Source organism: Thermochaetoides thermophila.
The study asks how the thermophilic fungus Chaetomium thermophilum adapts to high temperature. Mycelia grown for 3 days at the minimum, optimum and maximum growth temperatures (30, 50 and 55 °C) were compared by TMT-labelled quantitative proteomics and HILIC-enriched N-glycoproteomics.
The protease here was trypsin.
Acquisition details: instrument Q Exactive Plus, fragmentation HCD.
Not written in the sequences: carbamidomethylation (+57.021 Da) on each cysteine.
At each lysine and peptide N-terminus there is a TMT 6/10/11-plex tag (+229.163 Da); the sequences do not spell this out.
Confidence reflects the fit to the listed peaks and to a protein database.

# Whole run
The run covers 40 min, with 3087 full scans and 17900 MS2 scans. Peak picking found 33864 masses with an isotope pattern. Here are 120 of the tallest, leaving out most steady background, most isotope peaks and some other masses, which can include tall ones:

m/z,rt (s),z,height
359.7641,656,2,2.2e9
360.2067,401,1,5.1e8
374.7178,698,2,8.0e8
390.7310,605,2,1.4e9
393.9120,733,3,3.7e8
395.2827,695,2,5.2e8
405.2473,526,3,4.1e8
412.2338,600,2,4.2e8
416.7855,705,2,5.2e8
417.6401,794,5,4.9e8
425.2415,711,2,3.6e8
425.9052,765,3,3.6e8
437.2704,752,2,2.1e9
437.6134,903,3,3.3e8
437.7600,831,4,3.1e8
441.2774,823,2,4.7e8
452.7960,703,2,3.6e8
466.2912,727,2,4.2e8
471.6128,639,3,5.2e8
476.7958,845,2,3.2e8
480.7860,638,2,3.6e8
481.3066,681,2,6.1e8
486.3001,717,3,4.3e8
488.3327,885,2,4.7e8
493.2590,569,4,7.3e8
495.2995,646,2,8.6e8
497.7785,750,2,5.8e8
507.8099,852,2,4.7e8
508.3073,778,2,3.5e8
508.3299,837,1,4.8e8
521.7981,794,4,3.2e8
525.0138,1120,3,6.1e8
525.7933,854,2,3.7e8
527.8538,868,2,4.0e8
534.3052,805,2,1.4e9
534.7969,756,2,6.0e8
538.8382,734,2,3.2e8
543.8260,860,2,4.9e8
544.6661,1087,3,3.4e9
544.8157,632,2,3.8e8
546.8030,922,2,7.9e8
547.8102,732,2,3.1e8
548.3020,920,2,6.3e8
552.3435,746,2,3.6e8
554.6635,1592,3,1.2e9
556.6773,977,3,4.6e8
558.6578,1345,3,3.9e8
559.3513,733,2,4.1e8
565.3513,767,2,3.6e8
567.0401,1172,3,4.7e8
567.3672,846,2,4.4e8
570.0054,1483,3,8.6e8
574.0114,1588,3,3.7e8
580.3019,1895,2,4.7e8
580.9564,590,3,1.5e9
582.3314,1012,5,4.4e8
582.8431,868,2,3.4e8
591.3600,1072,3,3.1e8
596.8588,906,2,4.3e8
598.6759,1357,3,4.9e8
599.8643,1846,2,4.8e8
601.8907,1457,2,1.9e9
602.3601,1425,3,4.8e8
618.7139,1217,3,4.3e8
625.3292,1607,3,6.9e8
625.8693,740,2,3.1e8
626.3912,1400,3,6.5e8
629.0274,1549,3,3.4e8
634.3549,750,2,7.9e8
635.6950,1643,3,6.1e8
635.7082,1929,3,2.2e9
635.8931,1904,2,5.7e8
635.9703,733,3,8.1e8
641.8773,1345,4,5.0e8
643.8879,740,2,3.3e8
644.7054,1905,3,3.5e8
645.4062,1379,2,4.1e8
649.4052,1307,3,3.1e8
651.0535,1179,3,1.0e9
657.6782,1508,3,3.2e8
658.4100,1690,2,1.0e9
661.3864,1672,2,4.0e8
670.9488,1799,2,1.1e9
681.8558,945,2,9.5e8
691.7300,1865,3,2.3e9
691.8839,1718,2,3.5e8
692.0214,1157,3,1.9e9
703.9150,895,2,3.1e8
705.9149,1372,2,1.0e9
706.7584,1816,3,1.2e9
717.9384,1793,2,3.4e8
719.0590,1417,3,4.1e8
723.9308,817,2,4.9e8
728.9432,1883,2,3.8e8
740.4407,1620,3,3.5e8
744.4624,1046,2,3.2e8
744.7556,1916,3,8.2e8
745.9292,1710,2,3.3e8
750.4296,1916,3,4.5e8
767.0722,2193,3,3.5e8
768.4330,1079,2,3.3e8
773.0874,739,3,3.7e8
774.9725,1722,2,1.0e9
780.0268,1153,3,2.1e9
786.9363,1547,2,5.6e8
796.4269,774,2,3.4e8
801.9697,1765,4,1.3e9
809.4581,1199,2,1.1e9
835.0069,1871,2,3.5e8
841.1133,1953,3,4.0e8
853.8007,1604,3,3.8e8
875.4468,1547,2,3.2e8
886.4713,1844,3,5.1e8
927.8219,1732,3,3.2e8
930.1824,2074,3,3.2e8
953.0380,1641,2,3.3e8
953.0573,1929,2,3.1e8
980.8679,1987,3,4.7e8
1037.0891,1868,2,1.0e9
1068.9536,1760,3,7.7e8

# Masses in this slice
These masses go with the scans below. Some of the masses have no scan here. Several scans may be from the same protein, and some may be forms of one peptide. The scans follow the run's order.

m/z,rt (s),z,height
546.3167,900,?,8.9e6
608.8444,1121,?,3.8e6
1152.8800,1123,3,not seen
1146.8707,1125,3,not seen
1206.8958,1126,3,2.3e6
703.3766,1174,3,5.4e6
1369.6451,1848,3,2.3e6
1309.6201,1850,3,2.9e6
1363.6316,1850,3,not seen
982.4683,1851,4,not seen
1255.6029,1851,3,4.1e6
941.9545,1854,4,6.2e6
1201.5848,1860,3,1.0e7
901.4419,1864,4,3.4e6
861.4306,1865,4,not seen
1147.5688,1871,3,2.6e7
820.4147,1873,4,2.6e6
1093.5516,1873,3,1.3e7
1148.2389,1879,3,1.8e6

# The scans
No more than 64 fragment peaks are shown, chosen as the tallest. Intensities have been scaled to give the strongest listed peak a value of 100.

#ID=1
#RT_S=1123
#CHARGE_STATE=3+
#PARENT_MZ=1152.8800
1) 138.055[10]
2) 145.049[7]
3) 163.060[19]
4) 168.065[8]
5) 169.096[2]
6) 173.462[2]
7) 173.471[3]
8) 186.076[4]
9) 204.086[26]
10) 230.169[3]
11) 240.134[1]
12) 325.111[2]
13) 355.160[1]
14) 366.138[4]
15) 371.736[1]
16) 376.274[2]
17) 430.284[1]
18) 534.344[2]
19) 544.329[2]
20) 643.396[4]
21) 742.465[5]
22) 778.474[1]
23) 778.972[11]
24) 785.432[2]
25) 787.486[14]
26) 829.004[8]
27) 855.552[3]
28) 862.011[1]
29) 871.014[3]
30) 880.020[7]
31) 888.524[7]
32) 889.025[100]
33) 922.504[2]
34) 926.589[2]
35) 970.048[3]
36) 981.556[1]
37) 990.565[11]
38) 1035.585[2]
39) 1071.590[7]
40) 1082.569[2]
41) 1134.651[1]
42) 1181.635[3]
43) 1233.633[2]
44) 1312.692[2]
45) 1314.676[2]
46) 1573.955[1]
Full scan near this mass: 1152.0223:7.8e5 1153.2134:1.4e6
Peak labels: y1 +K 376.274 | y3 +GT 534.344 | b2 +SL 430.284 | b3 +N 544.329 | b4 +V 643.396 | b5 +V 742.465 | b6 +L 855.552 | b7 +A 926.589 | ox HexNAc fragment 138.055 | ox HexNAc-2H2O 168.065 | ox HexNAc-H2O 186.076 | ox HexNAc 204.086 | ox HexHexNAc 366.138 | Y0++ 787.486 | Y1++ 889.025 | Y2++ 990.565 | Y3++ 1071.590 | Y5++ 1233.633 | Y0 1573.955 | whole tag 230.169
First choice: SLNVVLANGTK carrying about 1882 Da of N-glycan of unsettled composition, taking the precursor as the M+1 isotope peak (probable, 90%)
Protein: Putative FAD binding protein (CTHT_0046740, G0S9Q6, Chaetomium thermophilum)

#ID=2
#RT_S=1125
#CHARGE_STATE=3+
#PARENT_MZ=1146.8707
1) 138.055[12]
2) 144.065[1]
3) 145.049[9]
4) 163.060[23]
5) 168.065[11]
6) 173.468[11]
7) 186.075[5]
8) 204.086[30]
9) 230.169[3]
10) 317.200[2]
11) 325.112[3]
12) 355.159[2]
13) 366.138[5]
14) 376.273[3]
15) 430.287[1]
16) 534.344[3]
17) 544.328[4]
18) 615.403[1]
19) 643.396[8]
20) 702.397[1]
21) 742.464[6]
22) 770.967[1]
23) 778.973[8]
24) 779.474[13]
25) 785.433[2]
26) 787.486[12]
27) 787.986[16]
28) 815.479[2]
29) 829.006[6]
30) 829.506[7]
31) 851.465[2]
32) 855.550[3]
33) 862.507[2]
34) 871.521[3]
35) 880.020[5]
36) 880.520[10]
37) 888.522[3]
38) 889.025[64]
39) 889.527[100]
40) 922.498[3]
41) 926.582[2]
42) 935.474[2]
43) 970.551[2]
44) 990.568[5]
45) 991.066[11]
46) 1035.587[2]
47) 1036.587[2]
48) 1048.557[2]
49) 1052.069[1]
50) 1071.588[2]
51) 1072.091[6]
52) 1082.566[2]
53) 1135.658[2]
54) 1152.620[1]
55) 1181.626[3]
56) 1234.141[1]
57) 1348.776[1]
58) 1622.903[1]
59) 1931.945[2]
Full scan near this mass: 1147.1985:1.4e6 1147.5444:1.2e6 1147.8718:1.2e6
Peak labels: y1 +K 376.273 | y3 +GT 534.344 | b1 +S 317.200 | b2 +L 430.287 | b3 +N 544.328 | b4 +V 643.396 | b5 +V 742.464 | b6 +L 855.550 | b7 +A 926.582 | y5-NH3 702.397 | y6-NH3 815.479 | a4 615.403 | ox HexNAc fragment 138.055 | ox HexNAc fragment 144.065 | ox HexNAc-2H2O 168.065 | ox HexNAc-H2O 186.075 | ox HexNAc 204.086 | ox HexHexNAc 366.138 | Y0++ 787.486 | Y1++ 889.025 | Y2++ 990.568 | Y3++ 1071.588 | Y4++ 1152.620 | whole tag 230.169 | Y0++ M+1 787.986 | Y1++ M+1 889.527 | Y2++ M+1 991.066
First choice: SLNVVLAN(HexNAc2Hex9)GTK (probable, 90%)
Protein: Putative FAD binding protein (CTHT_0046740, G0S9Q6, Chaetomium thermophilum)

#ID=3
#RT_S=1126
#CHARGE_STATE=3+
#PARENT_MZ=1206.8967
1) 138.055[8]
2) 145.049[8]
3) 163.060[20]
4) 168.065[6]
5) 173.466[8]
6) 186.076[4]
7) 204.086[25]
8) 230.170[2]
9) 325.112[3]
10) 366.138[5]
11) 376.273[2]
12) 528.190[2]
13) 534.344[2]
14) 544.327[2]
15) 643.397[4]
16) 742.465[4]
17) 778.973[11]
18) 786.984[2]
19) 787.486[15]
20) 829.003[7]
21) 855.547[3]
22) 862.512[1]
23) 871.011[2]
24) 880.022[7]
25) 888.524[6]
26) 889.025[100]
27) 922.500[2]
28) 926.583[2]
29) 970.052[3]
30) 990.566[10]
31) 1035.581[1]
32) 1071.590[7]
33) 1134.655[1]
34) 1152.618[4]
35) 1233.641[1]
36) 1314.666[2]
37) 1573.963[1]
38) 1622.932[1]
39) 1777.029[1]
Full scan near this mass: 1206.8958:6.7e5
Peak labels: y1 +K 376.273 | y3 +GT 534.344 | b3 +SLN 544.327 | b4 +V 643.397 | b5 +V 742.465 | b6 +L 855.547 | b7 +A 926.583 | ox HexNAc fragment 138.055 | ox HexNAc-2H2O 168.065 | ox HexNAc-H2O 186.076 | ox HexNAc 204.086 | ox HexHexNAc 366.138 | ox Hex2HexNAc 528.190 | Y0++ 787.486 | Y1++ 889.025 | Y2++ 990.566 | Y3++ 1071.590 | Y4++ 1152.618 | Y5++ 1233.641 | Y0 1573.963 | Y1 1777.029 | whole tag 230.170
First choice: SLNVVLANGTK carrying about 2044 Da of N-glycan of unsettled composition, taking the precursor as the M+1 isotope peak (probable, 90%)
Protein: Putative FAD binding protein (CTHT_0046740, G0S9Q6, Chaetomium thermophilum)

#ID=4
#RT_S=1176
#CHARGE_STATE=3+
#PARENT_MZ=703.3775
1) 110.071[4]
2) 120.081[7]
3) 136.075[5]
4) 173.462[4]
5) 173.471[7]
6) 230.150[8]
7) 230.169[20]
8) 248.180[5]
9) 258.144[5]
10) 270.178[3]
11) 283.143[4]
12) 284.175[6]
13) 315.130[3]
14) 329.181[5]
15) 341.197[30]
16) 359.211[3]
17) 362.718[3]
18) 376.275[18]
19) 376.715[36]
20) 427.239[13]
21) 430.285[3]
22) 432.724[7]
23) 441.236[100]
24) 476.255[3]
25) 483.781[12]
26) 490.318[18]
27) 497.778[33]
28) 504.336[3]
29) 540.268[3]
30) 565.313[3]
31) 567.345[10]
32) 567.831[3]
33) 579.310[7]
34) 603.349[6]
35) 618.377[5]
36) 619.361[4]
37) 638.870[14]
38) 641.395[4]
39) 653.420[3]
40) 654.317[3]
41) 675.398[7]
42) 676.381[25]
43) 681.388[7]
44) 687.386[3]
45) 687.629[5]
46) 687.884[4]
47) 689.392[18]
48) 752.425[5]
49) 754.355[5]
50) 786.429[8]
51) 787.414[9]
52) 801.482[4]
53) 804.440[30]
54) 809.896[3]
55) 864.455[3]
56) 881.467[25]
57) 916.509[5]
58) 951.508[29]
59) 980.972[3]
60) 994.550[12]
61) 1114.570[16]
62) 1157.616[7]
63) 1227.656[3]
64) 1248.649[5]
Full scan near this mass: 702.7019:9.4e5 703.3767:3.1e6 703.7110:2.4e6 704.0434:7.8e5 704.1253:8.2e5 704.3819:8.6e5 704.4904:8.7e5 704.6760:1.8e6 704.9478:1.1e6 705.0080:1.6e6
Peak labels: y1 +K 376.275 | y2 +N 490.318 | y3 +Q(deam) 619.361 | y4 +G 676.381 | y5 +Q 804.440 | y6 +F 951.508 | y6++ 476.255 | y7 +Y 1114.570 | y8 +I 1227.656 | b2 +LS 430.285 | b3 +H 567.345 | b3++ 284.175 | b4 +N 681.388 | b4++ 341.197 | b5 +A 752.425 | b5++ 376.715 | b6 +E 881.467 | b6++ 441.236 | b7 +I 994.550 | b7++ 497.778 | b8 +Y 1157.616 | b8++ 579.310 | y5-NH3 787.414 | b6-NH3++ 432.724 | internal-NAE 315.130 | imm H 110.071 | imm F 120.081 | imm Y 136.075 | whole tag 230.169
First choice: LSHNAEIYFQGQ(deam)NK (likely, 80%); alternatively LSHNAEIYFQ(deam)GQNK (unlikely, 15%)
The fragments leave the site open.
Protein: Putative FAD binding protein (CTHT_0046740, G0S9Q6, Chaetomium thermophilum)

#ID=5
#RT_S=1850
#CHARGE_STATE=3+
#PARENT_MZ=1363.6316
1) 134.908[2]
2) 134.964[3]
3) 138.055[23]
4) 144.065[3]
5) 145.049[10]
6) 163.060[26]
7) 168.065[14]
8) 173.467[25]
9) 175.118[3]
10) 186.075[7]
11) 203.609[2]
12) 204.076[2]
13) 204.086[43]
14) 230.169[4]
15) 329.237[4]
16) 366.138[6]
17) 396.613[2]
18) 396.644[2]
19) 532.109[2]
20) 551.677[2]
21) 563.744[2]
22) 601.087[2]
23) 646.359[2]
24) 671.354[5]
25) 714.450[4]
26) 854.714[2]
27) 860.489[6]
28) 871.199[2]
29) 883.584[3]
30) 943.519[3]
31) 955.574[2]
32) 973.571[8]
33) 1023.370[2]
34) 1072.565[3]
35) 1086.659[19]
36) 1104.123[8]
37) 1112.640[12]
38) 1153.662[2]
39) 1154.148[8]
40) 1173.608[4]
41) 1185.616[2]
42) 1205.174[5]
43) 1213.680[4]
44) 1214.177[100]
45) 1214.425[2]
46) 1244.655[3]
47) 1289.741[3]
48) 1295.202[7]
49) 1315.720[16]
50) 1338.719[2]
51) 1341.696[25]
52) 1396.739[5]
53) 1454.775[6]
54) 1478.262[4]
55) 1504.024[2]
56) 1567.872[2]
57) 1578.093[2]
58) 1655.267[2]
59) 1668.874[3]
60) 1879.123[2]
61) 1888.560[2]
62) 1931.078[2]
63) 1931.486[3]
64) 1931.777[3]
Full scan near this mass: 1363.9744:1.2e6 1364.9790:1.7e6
Peak labels: y1 +R 175.118 | y6 714.450 | y8 +ND 943.519 | y9 +E 1072.565 | y10 +T 1173.608 | y11 +A 1244.655 | y12 +P 1341.696 | y12++ 671.354 | y13 +L 1454.775 | y14 +I 1567.872 | b1 +V 329.237 | b6 883.584 | ox HexNAc fragment 138.055 | ox HexNAc fragment 144.065 | ox HexNAc-2H2O 168.065 | ox HexNAc-H2O 186.075 | ox HexNAc 204.086 | ox HexHexNAc 366.138 | Y0++ 1112.640 | Y1++ 1214.177 | Y2++ 1315.720 | Y3++ 1396.739 | whole tag 230.169
First choice: VNITILPATENDVVEIVR carrying about 1865 Da of N-glycan of unsettled composition (probable, 90%)
Protein: Putative FAD binding protein (CTHT_0046740, G0S9Q6, Chaetomium thermophilum)

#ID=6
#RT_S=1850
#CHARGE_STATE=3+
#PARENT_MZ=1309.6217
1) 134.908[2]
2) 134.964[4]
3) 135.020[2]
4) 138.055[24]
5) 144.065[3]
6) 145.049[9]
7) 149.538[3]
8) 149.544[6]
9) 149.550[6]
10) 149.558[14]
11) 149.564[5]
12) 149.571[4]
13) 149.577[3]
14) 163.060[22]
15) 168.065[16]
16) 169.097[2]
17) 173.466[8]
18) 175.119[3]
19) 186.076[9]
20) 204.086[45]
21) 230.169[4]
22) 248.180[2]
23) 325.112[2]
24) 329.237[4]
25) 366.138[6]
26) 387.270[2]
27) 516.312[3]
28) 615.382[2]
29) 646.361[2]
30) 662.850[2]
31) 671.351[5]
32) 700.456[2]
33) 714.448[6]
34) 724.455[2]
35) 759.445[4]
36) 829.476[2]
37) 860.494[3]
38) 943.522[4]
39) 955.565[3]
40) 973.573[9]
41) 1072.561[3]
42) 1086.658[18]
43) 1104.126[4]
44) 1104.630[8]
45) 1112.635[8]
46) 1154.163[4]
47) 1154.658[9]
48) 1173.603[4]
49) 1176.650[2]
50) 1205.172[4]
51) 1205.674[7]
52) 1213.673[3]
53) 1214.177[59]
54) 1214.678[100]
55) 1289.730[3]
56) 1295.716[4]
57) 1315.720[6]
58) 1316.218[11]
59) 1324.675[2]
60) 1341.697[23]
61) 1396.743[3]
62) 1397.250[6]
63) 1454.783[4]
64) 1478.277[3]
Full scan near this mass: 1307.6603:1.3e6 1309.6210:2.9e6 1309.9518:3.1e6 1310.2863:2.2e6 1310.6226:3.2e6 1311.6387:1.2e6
Peak labels: y1 +R 175.119 | y3 +IV 387.270 | y4 +E 516.312 | y5 +V 615.382 | y6 +V 714.448 | y7 +D 829.476 | y8 +N 943.522 | y9 +E 1072.561 | y10 +T 1173.603 | y12 +PA 1341.697 | y12++ 671.351 | y13 +L 1454.783 | b1 +V 329.237 | y12-NH3 1324.675 | ox HexNAc fragment 138.055 | ox HexNAc fragment 144.065 | ox HexNAc-2H2O 168.065 | ox HexNAc-H2O 186.076 | ox HexNAc 204.086 | ox HexHexNAc 366.138 | Y0++ 1112.635 | Y1++ 1214.177 | Y2++ 1315.720 | Y3++ 1396.743 | internal-PA 169.097 | whole tag 230.169 | Y1++ M+1 1214.678 | Y2++ M+1 1316.218 | Y3++ M+1 1397.250
First choice: VN(HexNAc2Hex8)ITILPATENDVVEIVR (probable, 90%)
Protein: Putative FAD binding protein (CTHT_0046740, G0S9Q6, Chaetomium thermophilum)

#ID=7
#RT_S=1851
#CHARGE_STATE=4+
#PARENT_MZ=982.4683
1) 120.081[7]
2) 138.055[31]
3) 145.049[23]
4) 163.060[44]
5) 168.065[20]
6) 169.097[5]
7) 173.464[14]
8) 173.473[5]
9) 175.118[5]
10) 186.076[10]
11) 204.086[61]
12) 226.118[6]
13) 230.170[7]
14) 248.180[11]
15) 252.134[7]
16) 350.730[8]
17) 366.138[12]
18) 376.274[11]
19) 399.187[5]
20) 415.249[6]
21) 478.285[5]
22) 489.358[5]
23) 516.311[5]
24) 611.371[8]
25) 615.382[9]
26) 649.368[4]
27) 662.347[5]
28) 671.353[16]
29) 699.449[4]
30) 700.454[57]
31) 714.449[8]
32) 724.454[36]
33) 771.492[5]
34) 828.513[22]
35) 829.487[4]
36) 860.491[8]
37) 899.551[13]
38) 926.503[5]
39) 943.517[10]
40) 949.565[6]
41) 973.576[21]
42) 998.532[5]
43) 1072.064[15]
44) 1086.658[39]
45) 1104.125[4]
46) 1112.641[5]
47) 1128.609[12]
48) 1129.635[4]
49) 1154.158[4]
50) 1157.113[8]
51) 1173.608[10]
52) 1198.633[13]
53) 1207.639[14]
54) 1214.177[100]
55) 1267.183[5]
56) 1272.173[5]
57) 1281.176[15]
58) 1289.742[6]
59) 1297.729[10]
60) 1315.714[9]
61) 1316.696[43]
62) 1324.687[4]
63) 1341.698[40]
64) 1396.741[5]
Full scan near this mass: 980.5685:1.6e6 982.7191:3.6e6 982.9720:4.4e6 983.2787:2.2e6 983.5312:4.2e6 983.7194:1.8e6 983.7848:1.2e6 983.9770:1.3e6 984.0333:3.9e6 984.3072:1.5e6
Peak labels: y1 +R 175.118 | y4 +EIV 516.311 | y5 +V 615.382 | y6 +V 714.449 | y8 +ND 943.517 | y10 +TE 1173.608 | y12 +PA 1341.698 | y12++ 671.353 | y12-H2O++ 662.347 | ox HexNAc fragment 138.055 | ox HexNAc-2H2O 168.065 | ox HexNAc-H2O 186.076 | ox HexNAc 204.086 | ox HexHexNAc 366.138 | Y0++ 1112.641 | Y1++ 1214.177 | Y2++ 1315.714 | Y3++ 1396.741 | internal-PA 169.097 | internal-PATE 399.187 | whole tag 230.170
First choice: VN(HexNAc2Hex8)ITILPATENDVVEIVR (probable, 90%)
Protein: Putative FAD binding protein (CTHT_0046740, G0S9Q6, Chaetomium thermophilum)

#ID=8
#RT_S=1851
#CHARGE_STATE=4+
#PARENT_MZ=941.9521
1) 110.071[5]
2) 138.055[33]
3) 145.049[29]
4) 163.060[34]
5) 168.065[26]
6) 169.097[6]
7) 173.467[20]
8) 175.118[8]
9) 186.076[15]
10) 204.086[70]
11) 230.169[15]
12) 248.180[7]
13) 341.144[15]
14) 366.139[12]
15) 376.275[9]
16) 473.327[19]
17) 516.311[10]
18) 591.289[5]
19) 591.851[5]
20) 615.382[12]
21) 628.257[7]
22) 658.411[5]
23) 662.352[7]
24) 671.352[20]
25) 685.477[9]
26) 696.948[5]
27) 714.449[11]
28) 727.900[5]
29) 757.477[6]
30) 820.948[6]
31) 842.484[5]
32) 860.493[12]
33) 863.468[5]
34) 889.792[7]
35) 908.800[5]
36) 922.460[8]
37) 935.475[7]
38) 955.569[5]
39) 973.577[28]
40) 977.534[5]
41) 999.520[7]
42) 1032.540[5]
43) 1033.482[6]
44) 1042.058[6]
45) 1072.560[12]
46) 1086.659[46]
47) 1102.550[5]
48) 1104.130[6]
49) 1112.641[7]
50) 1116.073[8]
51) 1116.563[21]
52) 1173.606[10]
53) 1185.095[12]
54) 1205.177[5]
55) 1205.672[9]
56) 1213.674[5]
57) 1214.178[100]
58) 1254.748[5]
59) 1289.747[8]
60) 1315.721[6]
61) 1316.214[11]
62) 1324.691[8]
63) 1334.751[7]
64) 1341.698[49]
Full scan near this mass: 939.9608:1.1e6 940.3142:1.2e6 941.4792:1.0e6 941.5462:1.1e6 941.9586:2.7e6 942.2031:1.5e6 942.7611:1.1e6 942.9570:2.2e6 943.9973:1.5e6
Peak labels: y1 +R 175.118 | y4 +EIV 516.311 | y5 +V 615.382 | y6 +V 714.449 | y9 +END 1072.560 | y10 +T 1173.606 | y12 +PA 1341.698 | y12++ 671.352 | y13++ +L 727.900 | y12-H2O++ 662.352 | ox HexNAc fragment 138.055 | ox HexNAc-2H2O 168.065 | ox HexNAc-H2O 186.076 | ox HexNAc 204.086 | ox HexHexNAc 366.139 | Y0++ 1112.641 | Y1++ 1214.178 | Y2++ 1315.721 | internal-PA 169.097 | internal-PATEND 628.257 | whole tag 230.169 | Y2++ M+1 1316.214
First choice: VN(HexNAc2Hex7)ITILPATENDVVEIVR (probable, 90%)
Protein: Putative FAD binding protein (CTHT_0046740, G0S9Q6, Chaetomium thermophilum)

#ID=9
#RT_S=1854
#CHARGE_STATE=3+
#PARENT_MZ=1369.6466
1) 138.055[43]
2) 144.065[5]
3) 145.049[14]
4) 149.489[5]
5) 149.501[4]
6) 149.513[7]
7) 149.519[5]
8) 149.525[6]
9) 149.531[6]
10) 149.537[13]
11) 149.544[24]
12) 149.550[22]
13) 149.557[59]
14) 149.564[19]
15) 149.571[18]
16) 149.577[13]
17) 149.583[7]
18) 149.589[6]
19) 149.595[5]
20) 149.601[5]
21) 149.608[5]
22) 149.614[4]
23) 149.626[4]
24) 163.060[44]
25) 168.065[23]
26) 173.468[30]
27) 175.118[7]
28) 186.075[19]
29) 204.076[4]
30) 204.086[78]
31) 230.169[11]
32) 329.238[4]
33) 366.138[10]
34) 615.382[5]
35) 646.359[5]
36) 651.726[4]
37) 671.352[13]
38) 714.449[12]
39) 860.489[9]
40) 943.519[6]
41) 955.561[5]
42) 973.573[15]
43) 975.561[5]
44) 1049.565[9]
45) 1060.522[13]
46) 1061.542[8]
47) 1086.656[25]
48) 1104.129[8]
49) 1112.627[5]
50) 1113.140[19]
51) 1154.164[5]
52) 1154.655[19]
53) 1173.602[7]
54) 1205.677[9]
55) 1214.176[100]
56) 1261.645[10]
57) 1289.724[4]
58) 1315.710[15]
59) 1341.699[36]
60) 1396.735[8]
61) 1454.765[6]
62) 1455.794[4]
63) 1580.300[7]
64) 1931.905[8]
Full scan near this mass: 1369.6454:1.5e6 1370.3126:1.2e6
Peak labels: y1 +R 175.118 | y5 615.382 | y6 +V 714.449 | y8 +ND 943.519 | y10 +TE 1173.602 | y12 +PA 1341.699 | y12++ 671.352 | y13 +L 1454.765 | b1 +V 329.238 | ox HexNAc fragment 138.055 | ox HexNAc fragment 144.065 | ox HexNAc-2H2O 168.065 | ox HexNAc-H2O 186.075 | ox HexNAc 204.086 | ox HexHexNAc 366.138 | Y0++ 1112.627 | Y1++ 1214.176 | Y2++ 1315.710 | Y3++ 1396.735 | whole tag 230.169
First choice: VNITILPATENDVVEIVR carrying about 1882 Da of N-glycan of unsettled composition, taking the precursor as the M+1 isotope peak (probable, 90%)
Protein: Putative FAD binding protein (CTHT_0046740, G0S9Q6, Chaetomium thermophilum)

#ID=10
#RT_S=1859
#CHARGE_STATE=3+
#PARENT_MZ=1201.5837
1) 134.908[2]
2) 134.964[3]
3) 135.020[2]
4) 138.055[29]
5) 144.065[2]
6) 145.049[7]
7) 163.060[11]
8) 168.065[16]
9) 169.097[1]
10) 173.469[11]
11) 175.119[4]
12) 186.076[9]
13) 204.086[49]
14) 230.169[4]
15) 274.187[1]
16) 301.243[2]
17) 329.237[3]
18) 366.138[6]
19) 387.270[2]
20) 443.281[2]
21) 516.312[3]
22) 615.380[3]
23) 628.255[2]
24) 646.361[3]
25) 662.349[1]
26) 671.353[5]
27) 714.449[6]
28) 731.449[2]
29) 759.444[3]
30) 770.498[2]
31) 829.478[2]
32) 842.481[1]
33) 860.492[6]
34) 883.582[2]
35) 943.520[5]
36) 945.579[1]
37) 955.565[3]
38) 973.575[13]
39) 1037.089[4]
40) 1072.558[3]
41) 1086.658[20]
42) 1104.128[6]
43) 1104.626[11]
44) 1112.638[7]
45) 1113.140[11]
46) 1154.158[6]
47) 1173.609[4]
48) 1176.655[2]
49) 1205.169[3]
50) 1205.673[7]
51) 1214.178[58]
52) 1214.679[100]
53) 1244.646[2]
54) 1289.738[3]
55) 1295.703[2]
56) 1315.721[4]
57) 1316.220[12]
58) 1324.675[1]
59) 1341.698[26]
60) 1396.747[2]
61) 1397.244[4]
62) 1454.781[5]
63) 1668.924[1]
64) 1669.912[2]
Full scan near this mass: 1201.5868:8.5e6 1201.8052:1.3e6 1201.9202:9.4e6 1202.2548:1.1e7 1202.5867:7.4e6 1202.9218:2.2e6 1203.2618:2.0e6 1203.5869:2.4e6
Peak labels: y1 +R 175.119 | y2 +V 274.187 | y3 +I 387.270 | y4 +E 516.312 | y5 +V 615.380 | y6 +V 714.449 | y7 +D 829.478 | y8 +N 943.520 | y9 +E 1072.558 | y10 +T 1173.609 | y11 +A 1244.646 | y12 +P 1341.698 | y12++ 671.353 | y13 +L 1454.781 | y15 +TI 1668.924 | b1 +V 329.237 | b2 +N 443.281 | b5 +ITI 770.498 | b6 +L 883.582 | y12-NH3 1324.675 | y12-H2O++ 662.349 | a1 301.243 | ox HexNAc fragment 138.055 | ox HexNAc fragment 144.065 | ox HexNAc-2H2O 168.065 | ox HexNAc-H2O 186.076 | ox HexNAc 204.086 | ox HexHexNAc 366.138 | Y0++ 1112.638 | Y1++ 1214.178 | Y2++ 1315.721 | Y3++ 1396.747 | internal-PA 169.097 | internal-PATEND 628.255 | whole tag 230.169 | Y0++ M+1 1113.140 | Y1++ M+1 1214.679 | Y2++ M+1 1316.220 | Y3++ M+1 1397.244
First choice: VN(HexNAc2Hex6)ITILPATENDVVEIVR (probable, 90%)
Protein: Putative FAD binding protein (CTHT_0046740, G0S9Q6, Chaetomium thermophilum)

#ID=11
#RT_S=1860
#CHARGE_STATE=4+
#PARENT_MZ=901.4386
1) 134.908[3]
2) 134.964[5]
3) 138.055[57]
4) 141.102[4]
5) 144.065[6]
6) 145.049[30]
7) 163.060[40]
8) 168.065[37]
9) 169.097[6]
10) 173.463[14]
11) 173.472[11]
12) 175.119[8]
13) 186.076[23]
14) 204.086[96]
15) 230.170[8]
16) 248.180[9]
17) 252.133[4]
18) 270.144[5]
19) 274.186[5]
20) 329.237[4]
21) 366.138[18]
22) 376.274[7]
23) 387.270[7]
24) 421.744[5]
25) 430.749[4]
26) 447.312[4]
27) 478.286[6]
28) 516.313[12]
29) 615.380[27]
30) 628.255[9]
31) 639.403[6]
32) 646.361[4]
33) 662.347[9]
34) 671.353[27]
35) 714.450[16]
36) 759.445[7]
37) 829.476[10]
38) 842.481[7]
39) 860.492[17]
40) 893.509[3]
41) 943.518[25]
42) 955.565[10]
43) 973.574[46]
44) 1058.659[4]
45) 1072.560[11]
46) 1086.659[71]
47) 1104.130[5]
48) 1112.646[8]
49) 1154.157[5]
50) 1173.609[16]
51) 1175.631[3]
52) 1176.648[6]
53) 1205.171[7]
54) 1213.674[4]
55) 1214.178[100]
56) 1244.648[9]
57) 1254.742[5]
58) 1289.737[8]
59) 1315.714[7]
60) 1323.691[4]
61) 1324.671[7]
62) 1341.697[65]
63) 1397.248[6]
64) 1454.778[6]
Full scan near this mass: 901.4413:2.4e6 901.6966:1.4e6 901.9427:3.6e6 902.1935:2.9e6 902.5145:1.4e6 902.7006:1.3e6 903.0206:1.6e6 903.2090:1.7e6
Peak labels: y1 +R 175.119 | y2 +V 274.186 | y3 +I 387.270 | y4 +E 516.313 | y5 +V 615.380 | y6 +V 714.450 | y7 +D 829.476 | y8 +N 943.518 | y9 +E 1072.560 | y10 +T 1173.609 | y11 +A 1244.648 | y12 +P 1341.697 | y12++ 671.353 | y13 +L 1454.778 | b1 +V 329.237 | y12-H2O 1323.691 | y12-NH3 1324.671 | y12-H2O++ 662.347 | b4-H2O 639.403 | ox HexNAc fragment 138.055 | ox HexNAc fragment 144.065 | ox HexNAc-2H2O 168.065 | ox HexNAc-H2O 186.076 | ox HexNAc 204.086 | ox HexHexNAc 366.138 | Y0++ 1112.646 | Y1++ 1214.178 | Y2++ 1315.714 | internal-PA-CO 141.102 | internal-PA 169.097 | internal-PAT-H2O 252.133 | internal-PAT 270.144 | internal-PATEND 628.255 | whole tag 230.170
First choice: VN(HexNAc2Hex6)ITILPATENDVVEIVR (probable, 90%)
Protein: Putative FAD binding protein (CTHT_0046740, G0S9Q6, Chaetomium thermophilum)

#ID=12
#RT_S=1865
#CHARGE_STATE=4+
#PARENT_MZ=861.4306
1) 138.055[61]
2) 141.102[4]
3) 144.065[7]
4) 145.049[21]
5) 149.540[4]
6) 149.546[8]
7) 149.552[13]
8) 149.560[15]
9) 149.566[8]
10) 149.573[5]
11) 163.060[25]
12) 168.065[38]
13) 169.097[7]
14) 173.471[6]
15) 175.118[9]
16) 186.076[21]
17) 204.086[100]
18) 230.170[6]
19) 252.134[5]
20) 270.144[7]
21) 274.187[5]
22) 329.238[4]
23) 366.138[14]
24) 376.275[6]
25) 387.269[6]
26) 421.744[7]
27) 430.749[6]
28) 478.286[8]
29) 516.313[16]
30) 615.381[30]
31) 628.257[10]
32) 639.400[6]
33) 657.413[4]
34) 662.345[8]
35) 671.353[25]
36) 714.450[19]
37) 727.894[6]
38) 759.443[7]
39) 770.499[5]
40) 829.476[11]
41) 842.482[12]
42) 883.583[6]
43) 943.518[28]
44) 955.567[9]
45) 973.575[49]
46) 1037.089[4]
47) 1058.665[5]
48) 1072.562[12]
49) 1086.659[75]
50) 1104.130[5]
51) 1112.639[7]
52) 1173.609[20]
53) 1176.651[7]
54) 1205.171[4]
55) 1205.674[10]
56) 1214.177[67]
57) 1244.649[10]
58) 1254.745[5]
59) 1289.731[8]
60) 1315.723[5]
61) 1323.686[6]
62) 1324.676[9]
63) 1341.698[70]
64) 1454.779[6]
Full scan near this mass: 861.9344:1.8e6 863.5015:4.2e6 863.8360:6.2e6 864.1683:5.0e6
Peak labels: y1 +R 175.118 | y2 +V 274.187 | y3 +I 387.269 | y4 +E 516.313 | y5 +V 615.381 | y6 +V 714.450 | y7 +D 829.476 | y8 +N 943.518 | y9 +E 1072.562 | y10 +T 1173.609 | y11 +A 1244.649 | y12 +P 1341.698 | y12++ 671.353 | y13 +L 1454.779 | y13++ 727.894 | b1 +V 329.238 | b4 +NIT 657.413 | b5 +I 770.499 | b6 +L 883.583 | y12-H2O 1323.686 | y12-NH3 1324.676 | y12-H2O++ 662.345 | b4-H2O 639.400 | ox HexNAc fragment 138.055 | ox HexNAc fragment 144.065 | ox HexNAc-2H2O 168.065 | ox HexNAc-H2O 186.076 | ox HexNAc 204.086 | ox HexHexNAc 366.138 | Y0++ 1112.639 | Y1++ 1214.177 | Y2++ 1315.723 | internal-PA-CO 141.102 | internal-PA 169.097 | internal-PAT-H2O 252.134 | internal-PAT 270.144 | internal-PATEND 628.257 | whole tag 230.170
First choice: VN(HexNAc2Hex5)ITILPATENDVVEIVR isolated at M+2 (probable, 90%)
Protein: Putative FAD binding protein (CTHT_0046740, G0S9Q6, Chaetomium thermophilum)

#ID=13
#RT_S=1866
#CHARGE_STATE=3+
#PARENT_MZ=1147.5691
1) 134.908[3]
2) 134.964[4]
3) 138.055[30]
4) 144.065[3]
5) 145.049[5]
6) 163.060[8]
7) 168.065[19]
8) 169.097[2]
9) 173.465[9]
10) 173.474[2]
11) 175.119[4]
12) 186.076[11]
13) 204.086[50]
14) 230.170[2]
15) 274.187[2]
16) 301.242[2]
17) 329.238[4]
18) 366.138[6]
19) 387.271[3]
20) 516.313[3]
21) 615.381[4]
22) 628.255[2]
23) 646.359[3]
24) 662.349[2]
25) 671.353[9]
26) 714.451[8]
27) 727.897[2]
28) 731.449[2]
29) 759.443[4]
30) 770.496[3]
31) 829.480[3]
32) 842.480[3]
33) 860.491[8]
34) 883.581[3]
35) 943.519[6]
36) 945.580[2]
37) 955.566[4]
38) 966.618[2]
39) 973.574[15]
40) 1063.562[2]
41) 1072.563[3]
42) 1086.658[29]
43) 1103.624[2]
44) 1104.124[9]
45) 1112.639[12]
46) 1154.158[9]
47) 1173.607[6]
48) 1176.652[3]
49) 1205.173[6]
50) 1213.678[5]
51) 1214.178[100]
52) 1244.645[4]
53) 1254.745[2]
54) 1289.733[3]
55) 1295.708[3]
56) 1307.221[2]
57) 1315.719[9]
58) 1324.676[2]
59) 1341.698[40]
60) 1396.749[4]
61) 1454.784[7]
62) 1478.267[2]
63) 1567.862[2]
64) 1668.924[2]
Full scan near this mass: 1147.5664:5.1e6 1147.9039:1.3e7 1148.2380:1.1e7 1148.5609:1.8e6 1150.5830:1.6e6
Peak labels: y1 +R 175.119 | y2 +V 274.187 | y3 +I 387.271 | y4 +E 516.313 | y5 +V 615.381 | y6 +V 714.451 | y7 +D 829.480 | y8 +N 943.519 | y9 +E 1072.563 | y10 +T 1173.607 | y11 +A 1244.645 | y12 +P 1341.698 | y12++ 671.353 | y13 +L 1454.784 | y13++ 727.897 | y14 +I 1567.862 | y15 +T 1668.924 | b1 +V 329.238 | b5 770.496 | b6 +L 883.581 | y12-NH3 1324.676 | y12-H2O++ 662.349 | a1 301.242 | ox HexNAc fragment 138.055 | ox HexNAc fragment 144.065 | ox HexNAc-2H2O 168.065 | ox HexNAc-H2O 186.076 | ox HexNAc 204.086 | ox HexHexNAc 366.138 | Y0++ 1112.639 | Y1++ 1214.178 | Y2++ 1315.719 | Y3++ 1396.749 | internal-PA 169.097 | internal-PATEND 628.255 | whole tag 230.170
First choice: VN(HexNAc2Hex5)ITILPATENDVVEIVR (probable, 90%)
Protein: Putative FAD binding protein (CTHT_0046740, G0S9Q6, Chaetomium thermophilum)

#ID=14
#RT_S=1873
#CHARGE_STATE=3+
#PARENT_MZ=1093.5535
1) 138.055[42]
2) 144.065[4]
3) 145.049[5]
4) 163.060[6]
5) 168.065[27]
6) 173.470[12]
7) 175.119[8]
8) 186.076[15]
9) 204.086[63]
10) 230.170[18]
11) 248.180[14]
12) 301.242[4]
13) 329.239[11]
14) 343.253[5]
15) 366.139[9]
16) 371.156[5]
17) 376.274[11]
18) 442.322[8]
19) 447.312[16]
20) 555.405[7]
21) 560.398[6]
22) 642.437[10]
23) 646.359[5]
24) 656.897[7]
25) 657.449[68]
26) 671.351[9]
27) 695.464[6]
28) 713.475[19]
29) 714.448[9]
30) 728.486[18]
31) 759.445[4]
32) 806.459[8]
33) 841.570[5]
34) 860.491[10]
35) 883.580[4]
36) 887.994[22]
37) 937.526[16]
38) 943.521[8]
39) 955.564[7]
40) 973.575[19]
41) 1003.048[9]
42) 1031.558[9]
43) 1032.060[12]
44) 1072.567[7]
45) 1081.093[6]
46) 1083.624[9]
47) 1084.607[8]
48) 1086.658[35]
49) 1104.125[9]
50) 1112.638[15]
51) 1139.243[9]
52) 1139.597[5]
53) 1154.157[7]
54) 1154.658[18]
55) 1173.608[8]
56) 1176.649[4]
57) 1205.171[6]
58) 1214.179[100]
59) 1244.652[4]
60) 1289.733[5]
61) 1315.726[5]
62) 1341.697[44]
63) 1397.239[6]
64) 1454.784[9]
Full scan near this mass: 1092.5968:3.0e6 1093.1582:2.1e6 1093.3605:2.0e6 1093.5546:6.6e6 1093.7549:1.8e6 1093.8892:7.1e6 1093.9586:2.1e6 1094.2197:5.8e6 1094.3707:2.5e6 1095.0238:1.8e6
Peak labels: y1 +R 175.119 | y6 714.448 | y8 +ND 943.521 | y9 +E 1072.567 | y10 +T 1173.608 | y11 +A 1244.652 | y12 +P 1341.697 | y12++ 671.351 | y13 +L 1454.784 | b1 +V 329.239 | b6 883.580 | a1 301.242 | ox HexNAc fragment 138.055 | ox HexNAc fragment 144.065 | ox HexNAc-2H2O 168.065 | ox HexNAc-H2O 186.076 | ox HexNAc 204.086 | ox HexHexNAc 366.139 | Y0++ 1112.638 | Y1++ 1214.179 | Y2++ 1315.726 | whole tag 230.170
First choice: VN(HexNAc2Hex4)ITILPATENDVVEIVR (probable, 90%)
Protein: Putative FAD binding protein (CTHT_0046740, G0S9Q6, Chaetomium thermophilum)

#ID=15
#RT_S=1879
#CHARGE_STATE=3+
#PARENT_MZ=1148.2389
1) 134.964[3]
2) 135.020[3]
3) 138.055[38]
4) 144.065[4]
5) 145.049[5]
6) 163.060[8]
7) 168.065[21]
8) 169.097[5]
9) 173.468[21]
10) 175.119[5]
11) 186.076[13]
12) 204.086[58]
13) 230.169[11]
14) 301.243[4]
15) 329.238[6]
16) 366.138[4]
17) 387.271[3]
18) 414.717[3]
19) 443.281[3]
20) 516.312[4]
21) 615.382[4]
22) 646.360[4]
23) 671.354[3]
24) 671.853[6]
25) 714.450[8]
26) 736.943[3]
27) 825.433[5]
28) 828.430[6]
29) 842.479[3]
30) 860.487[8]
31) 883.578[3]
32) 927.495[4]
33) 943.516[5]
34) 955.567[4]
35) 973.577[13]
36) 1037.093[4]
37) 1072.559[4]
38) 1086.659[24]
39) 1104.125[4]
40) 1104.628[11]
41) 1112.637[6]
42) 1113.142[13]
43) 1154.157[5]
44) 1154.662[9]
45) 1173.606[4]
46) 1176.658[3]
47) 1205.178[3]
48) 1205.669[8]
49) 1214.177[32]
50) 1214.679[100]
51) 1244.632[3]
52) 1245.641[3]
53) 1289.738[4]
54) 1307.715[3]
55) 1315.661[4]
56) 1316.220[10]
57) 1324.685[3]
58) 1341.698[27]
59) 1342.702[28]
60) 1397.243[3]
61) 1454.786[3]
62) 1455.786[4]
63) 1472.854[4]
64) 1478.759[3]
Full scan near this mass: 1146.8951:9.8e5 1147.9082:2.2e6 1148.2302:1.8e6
Peak labels: y1 +R 175.119 | y3 +IV 387.271 | y4 +E 516.312 | y5 +V 615.382 | y6 +V 714.450 | y8 +ND 943.516 | y9 +E 1072.559 | y10 +T 1173.606 | y12 +PA 1341.698 | y12++ 671.354 | y13 +L 1454.786 | b1 +V 329.238 | b2 +N 443.281 | b6 883.578 | a1 301.243 | ox HexNAc fragment 138.055 | ox HexNAc fragment 144.065 | ox HexNAc-2H2O 168.065 | ox HexNAc-H2O 186.076 | ox HexNAc 204.086 | ox HexHexNAc 366.138 | Y0++ 1112.637 | Y1++ 1214.177 | internal-PA 169.097 | whole tag 230.169 | y12++ M+1 671.853 | Y0++ M+1 1113.142 | Y1++ M+1 1214.679 | y12 M+1 1342.702 | y13 M+1 1455.786
First choice: VN(HexNAc2Hex5)ITILPATENDVVEIVR isolated at M+2 (probable, 90%)
Protein: Putative FAD binding protein (CTHT_0046740, G0S9Q6, Chaetomium thermophilum)

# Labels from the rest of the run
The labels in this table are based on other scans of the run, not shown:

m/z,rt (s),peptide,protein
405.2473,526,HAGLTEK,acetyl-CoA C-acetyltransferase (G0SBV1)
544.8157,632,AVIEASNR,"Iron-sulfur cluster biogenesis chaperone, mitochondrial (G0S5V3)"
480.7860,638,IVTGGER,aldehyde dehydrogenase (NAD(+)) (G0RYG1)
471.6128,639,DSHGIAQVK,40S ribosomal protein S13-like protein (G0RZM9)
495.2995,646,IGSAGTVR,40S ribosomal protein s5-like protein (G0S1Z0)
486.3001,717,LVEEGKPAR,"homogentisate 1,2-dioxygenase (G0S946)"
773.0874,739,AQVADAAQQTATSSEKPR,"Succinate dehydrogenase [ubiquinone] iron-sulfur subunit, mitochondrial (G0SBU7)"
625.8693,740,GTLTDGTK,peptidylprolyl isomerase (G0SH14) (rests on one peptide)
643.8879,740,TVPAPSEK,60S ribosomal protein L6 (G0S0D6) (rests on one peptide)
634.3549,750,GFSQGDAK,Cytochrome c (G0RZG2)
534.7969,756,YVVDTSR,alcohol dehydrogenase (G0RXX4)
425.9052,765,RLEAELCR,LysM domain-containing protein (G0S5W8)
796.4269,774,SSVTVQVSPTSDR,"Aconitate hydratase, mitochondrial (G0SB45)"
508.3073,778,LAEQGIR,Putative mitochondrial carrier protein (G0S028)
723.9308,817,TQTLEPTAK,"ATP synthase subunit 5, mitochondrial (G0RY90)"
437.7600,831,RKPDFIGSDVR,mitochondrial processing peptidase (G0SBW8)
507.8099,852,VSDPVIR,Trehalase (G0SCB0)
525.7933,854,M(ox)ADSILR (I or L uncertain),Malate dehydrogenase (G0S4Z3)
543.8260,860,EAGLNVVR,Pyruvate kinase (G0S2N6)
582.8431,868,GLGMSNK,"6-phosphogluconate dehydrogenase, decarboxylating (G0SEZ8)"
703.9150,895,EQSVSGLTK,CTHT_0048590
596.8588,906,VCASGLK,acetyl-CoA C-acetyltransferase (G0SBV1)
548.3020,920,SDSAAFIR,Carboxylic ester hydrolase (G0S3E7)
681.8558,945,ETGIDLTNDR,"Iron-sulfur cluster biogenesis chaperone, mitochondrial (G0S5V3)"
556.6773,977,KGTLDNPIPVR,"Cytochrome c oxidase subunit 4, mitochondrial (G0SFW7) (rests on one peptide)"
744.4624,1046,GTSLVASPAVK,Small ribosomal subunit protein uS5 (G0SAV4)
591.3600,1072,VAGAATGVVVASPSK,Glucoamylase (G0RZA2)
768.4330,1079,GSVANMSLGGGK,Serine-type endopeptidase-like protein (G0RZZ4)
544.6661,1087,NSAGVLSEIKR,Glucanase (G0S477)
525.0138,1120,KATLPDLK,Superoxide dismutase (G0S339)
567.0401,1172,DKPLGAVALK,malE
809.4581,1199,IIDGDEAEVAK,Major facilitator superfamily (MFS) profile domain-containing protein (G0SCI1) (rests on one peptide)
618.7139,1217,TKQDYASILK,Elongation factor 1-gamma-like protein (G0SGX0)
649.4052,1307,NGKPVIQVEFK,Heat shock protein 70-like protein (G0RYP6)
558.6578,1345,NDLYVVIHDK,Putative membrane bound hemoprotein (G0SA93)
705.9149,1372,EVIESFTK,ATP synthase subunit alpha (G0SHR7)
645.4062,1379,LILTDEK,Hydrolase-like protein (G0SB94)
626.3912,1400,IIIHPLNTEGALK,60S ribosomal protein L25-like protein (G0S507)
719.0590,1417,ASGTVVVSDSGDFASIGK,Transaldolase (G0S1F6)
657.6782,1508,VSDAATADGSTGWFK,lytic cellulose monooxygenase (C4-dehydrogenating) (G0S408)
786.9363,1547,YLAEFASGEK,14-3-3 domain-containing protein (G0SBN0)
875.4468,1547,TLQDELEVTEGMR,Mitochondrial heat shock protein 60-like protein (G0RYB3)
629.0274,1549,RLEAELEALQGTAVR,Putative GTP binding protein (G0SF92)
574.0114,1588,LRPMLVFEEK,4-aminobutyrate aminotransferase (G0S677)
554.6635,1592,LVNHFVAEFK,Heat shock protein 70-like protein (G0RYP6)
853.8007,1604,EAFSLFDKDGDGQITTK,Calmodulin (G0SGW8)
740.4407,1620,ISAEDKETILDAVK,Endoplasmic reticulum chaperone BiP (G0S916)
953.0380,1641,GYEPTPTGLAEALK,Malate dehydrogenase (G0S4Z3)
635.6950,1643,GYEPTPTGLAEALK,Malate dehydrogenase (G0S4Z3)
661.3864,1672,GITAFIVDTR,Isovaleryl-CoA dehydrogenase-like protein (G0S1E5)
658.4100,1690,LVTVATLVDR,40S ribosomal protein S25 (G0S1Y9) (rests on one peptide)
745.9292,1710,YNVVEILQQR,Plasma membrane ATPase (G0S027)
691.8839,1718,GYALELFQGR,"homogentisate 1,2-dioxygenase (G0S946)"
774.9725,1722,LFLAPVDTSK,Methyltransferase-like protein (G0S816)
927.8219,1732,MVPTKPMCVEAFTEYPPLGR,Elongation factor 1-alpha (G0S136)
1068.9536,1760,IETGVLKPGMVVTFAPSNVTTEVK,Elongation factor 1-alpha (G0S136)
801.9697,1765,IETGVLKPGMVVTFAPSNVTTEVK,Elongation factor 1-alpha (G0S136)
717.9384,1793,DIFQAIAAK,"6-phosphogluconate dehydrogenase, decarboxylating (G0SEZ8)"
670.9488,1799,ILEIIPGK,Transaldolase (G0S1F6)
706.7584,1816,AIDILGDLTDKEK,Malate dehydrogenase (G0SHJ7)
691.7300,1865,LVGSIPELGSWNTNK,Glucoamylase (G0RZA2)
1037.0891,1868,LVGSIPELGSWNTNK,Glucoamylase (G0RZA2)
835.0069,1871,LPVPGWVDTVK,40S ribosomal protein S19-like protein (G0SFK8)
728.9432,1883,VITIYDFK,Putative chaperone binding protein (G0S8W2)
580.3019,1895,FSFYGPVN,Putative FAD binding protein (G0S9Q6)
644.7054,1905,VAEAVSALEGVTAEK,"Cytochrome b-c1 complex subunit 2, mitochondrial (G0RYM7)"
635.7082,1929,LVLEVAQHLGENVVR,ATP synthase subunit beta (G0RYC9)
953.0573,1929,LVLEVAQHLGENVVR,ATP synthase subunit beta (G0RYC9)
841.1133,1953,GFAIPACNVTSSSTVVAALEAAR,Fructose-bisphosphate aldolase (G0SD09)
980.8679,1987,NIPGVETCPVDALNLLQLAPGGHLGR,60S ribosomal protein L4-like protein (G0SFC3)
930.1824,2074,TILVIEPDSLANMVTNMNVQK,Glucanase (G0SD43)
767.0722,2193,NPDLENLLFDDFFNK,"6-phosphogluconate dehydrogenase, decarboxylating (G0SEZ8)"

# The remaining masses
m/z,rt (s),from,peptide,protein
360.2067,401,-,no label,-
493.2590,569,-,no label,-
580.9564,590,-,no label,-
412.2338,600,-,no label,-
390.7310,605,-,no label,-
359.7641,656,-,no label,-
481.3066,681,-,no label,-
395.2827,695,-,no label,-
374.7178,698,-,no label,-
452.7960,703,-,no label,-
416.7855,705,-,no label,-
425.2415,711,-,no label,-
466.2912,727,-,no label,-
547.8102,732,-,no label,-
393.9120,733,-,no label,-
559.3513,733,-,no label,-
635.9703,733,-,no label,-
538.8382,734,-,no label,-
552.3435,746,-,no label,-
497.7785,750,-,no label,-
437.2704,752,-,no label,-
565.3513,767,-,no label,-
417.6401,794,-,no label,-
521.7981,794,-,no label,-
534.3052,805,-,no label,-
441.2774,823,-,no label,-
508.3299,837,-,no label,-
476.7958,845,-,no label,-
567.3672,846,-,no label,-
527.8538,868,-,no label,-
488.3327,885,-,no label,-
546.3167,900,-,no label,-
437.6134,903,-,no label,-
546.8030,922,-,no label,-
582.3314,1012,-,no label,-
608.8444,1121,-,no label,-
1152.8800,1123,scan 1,"SLNVVLANGTK with an N-glycan of about 1882 Da, composition not settled, taking the precursor as the M+1 isotope peak",Putative FAD binding protein (G0S9Q6)
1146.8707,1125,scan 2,SLNVVLAN(HexNAc2Hex9)GTK,Putative FAD binding protein (G0S9Q6)
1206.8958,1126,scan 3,"SLNVVLANGTK carrying about 2044 Da of N-glycan of unsettled composition, taking the precursor as the M+1 isotope peak",Putative FAD binding protein (G0S9Q6)
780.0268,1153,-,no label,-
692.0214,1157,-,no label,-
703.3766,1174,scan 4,LSHNAEIYFQGQ(deam)NK (site uncertain),Putative FAD binding protein (G0S9Q6)
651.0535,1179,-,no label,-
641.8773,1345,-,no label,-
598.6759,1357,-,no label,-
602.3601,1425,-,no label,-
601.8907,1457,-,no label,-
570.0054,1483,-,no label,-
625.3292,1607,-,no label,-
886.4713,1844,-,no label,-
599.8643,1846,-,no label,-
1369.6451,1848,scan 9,"VNITILPATENDVVEIVR with an N-glycan of about 1882 Da, composition not settled, taking the precursor as the M+1 isotope peak",Putative FAD binding protein (G0S9Q6)
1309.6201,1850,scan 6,VN(HexNAc2Hex8)ITILPATENDVVEIVR,Putative FAD binding protein (G0S9Q6)
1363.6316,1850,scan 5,VNITILPATENDVVEIVR carrying about 1865 Da of N-glycan of unsettled composition,Putative FAD binding protein (G0S9Q6)
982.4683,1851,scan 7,VN(HexNAc2Hex8)ITILPATENDVVEIVR,Putative FAD binding protein (G0S9Q6)
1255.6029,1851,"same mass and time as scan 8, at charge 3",VN(HexNAc2Hex7)ITILPATENDVVEIVR,Putative FAD binding protein (G0S9Q6)
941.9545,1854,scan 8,VN(HexNAc2Hex7)ITILPATENDVVEIVR,Putative FAD binding protein (G0S9Q6)
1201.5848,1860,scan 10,VN(HexNAc2Hex6)ITILPATENDVVEIVR,Putative FAD binding protein (G0S9Q6)
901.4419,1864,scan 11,VN(HexNAc2Hex6)ITILPATENDVVEIVR,Putative FAD binding protein (G0S9Q6)
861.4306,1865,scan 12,VN(HexNAc2Hex5)ITILPATENDVVEIVR isolated at M+2,Putative FAD binding protein (G0S9Q6)
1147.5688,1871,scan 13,VN(HexNAc2Hex5)ITILPATENDVVEIVR,Putative FAD binding protein (G0S9Q6)
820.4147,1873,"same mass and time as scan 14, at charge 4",VN(HexNAc2Hex4)ITILPATENDVVEIVR,Putative FAD binding protein (G0S9Q6)
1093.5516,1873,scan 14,VN(HexNAc2Hex4)ITILPATENDVVEIVR,Putative FAD binding protein (G0S9Q6)
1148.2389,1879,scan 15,VN(HexNAc2Hex5)ITILPATENDVVEIVR isolated at M+2,Putative FAD binding protein (G0S9Q6)
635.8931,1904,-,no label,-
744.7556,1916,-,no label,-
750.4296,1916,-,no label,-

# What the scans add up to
- Scans 1, 2, 3, 4, 5, 6, 7, 8, 9, 10, 11, 12, 13, 14 and 15: 3 peptides of Putative FAD binding protein (CTHT_0046740, G0S9Q6, Chaetomium thermophilum). These scans cover residues 58-71, 87-104 and 209-219 of its 514 residues.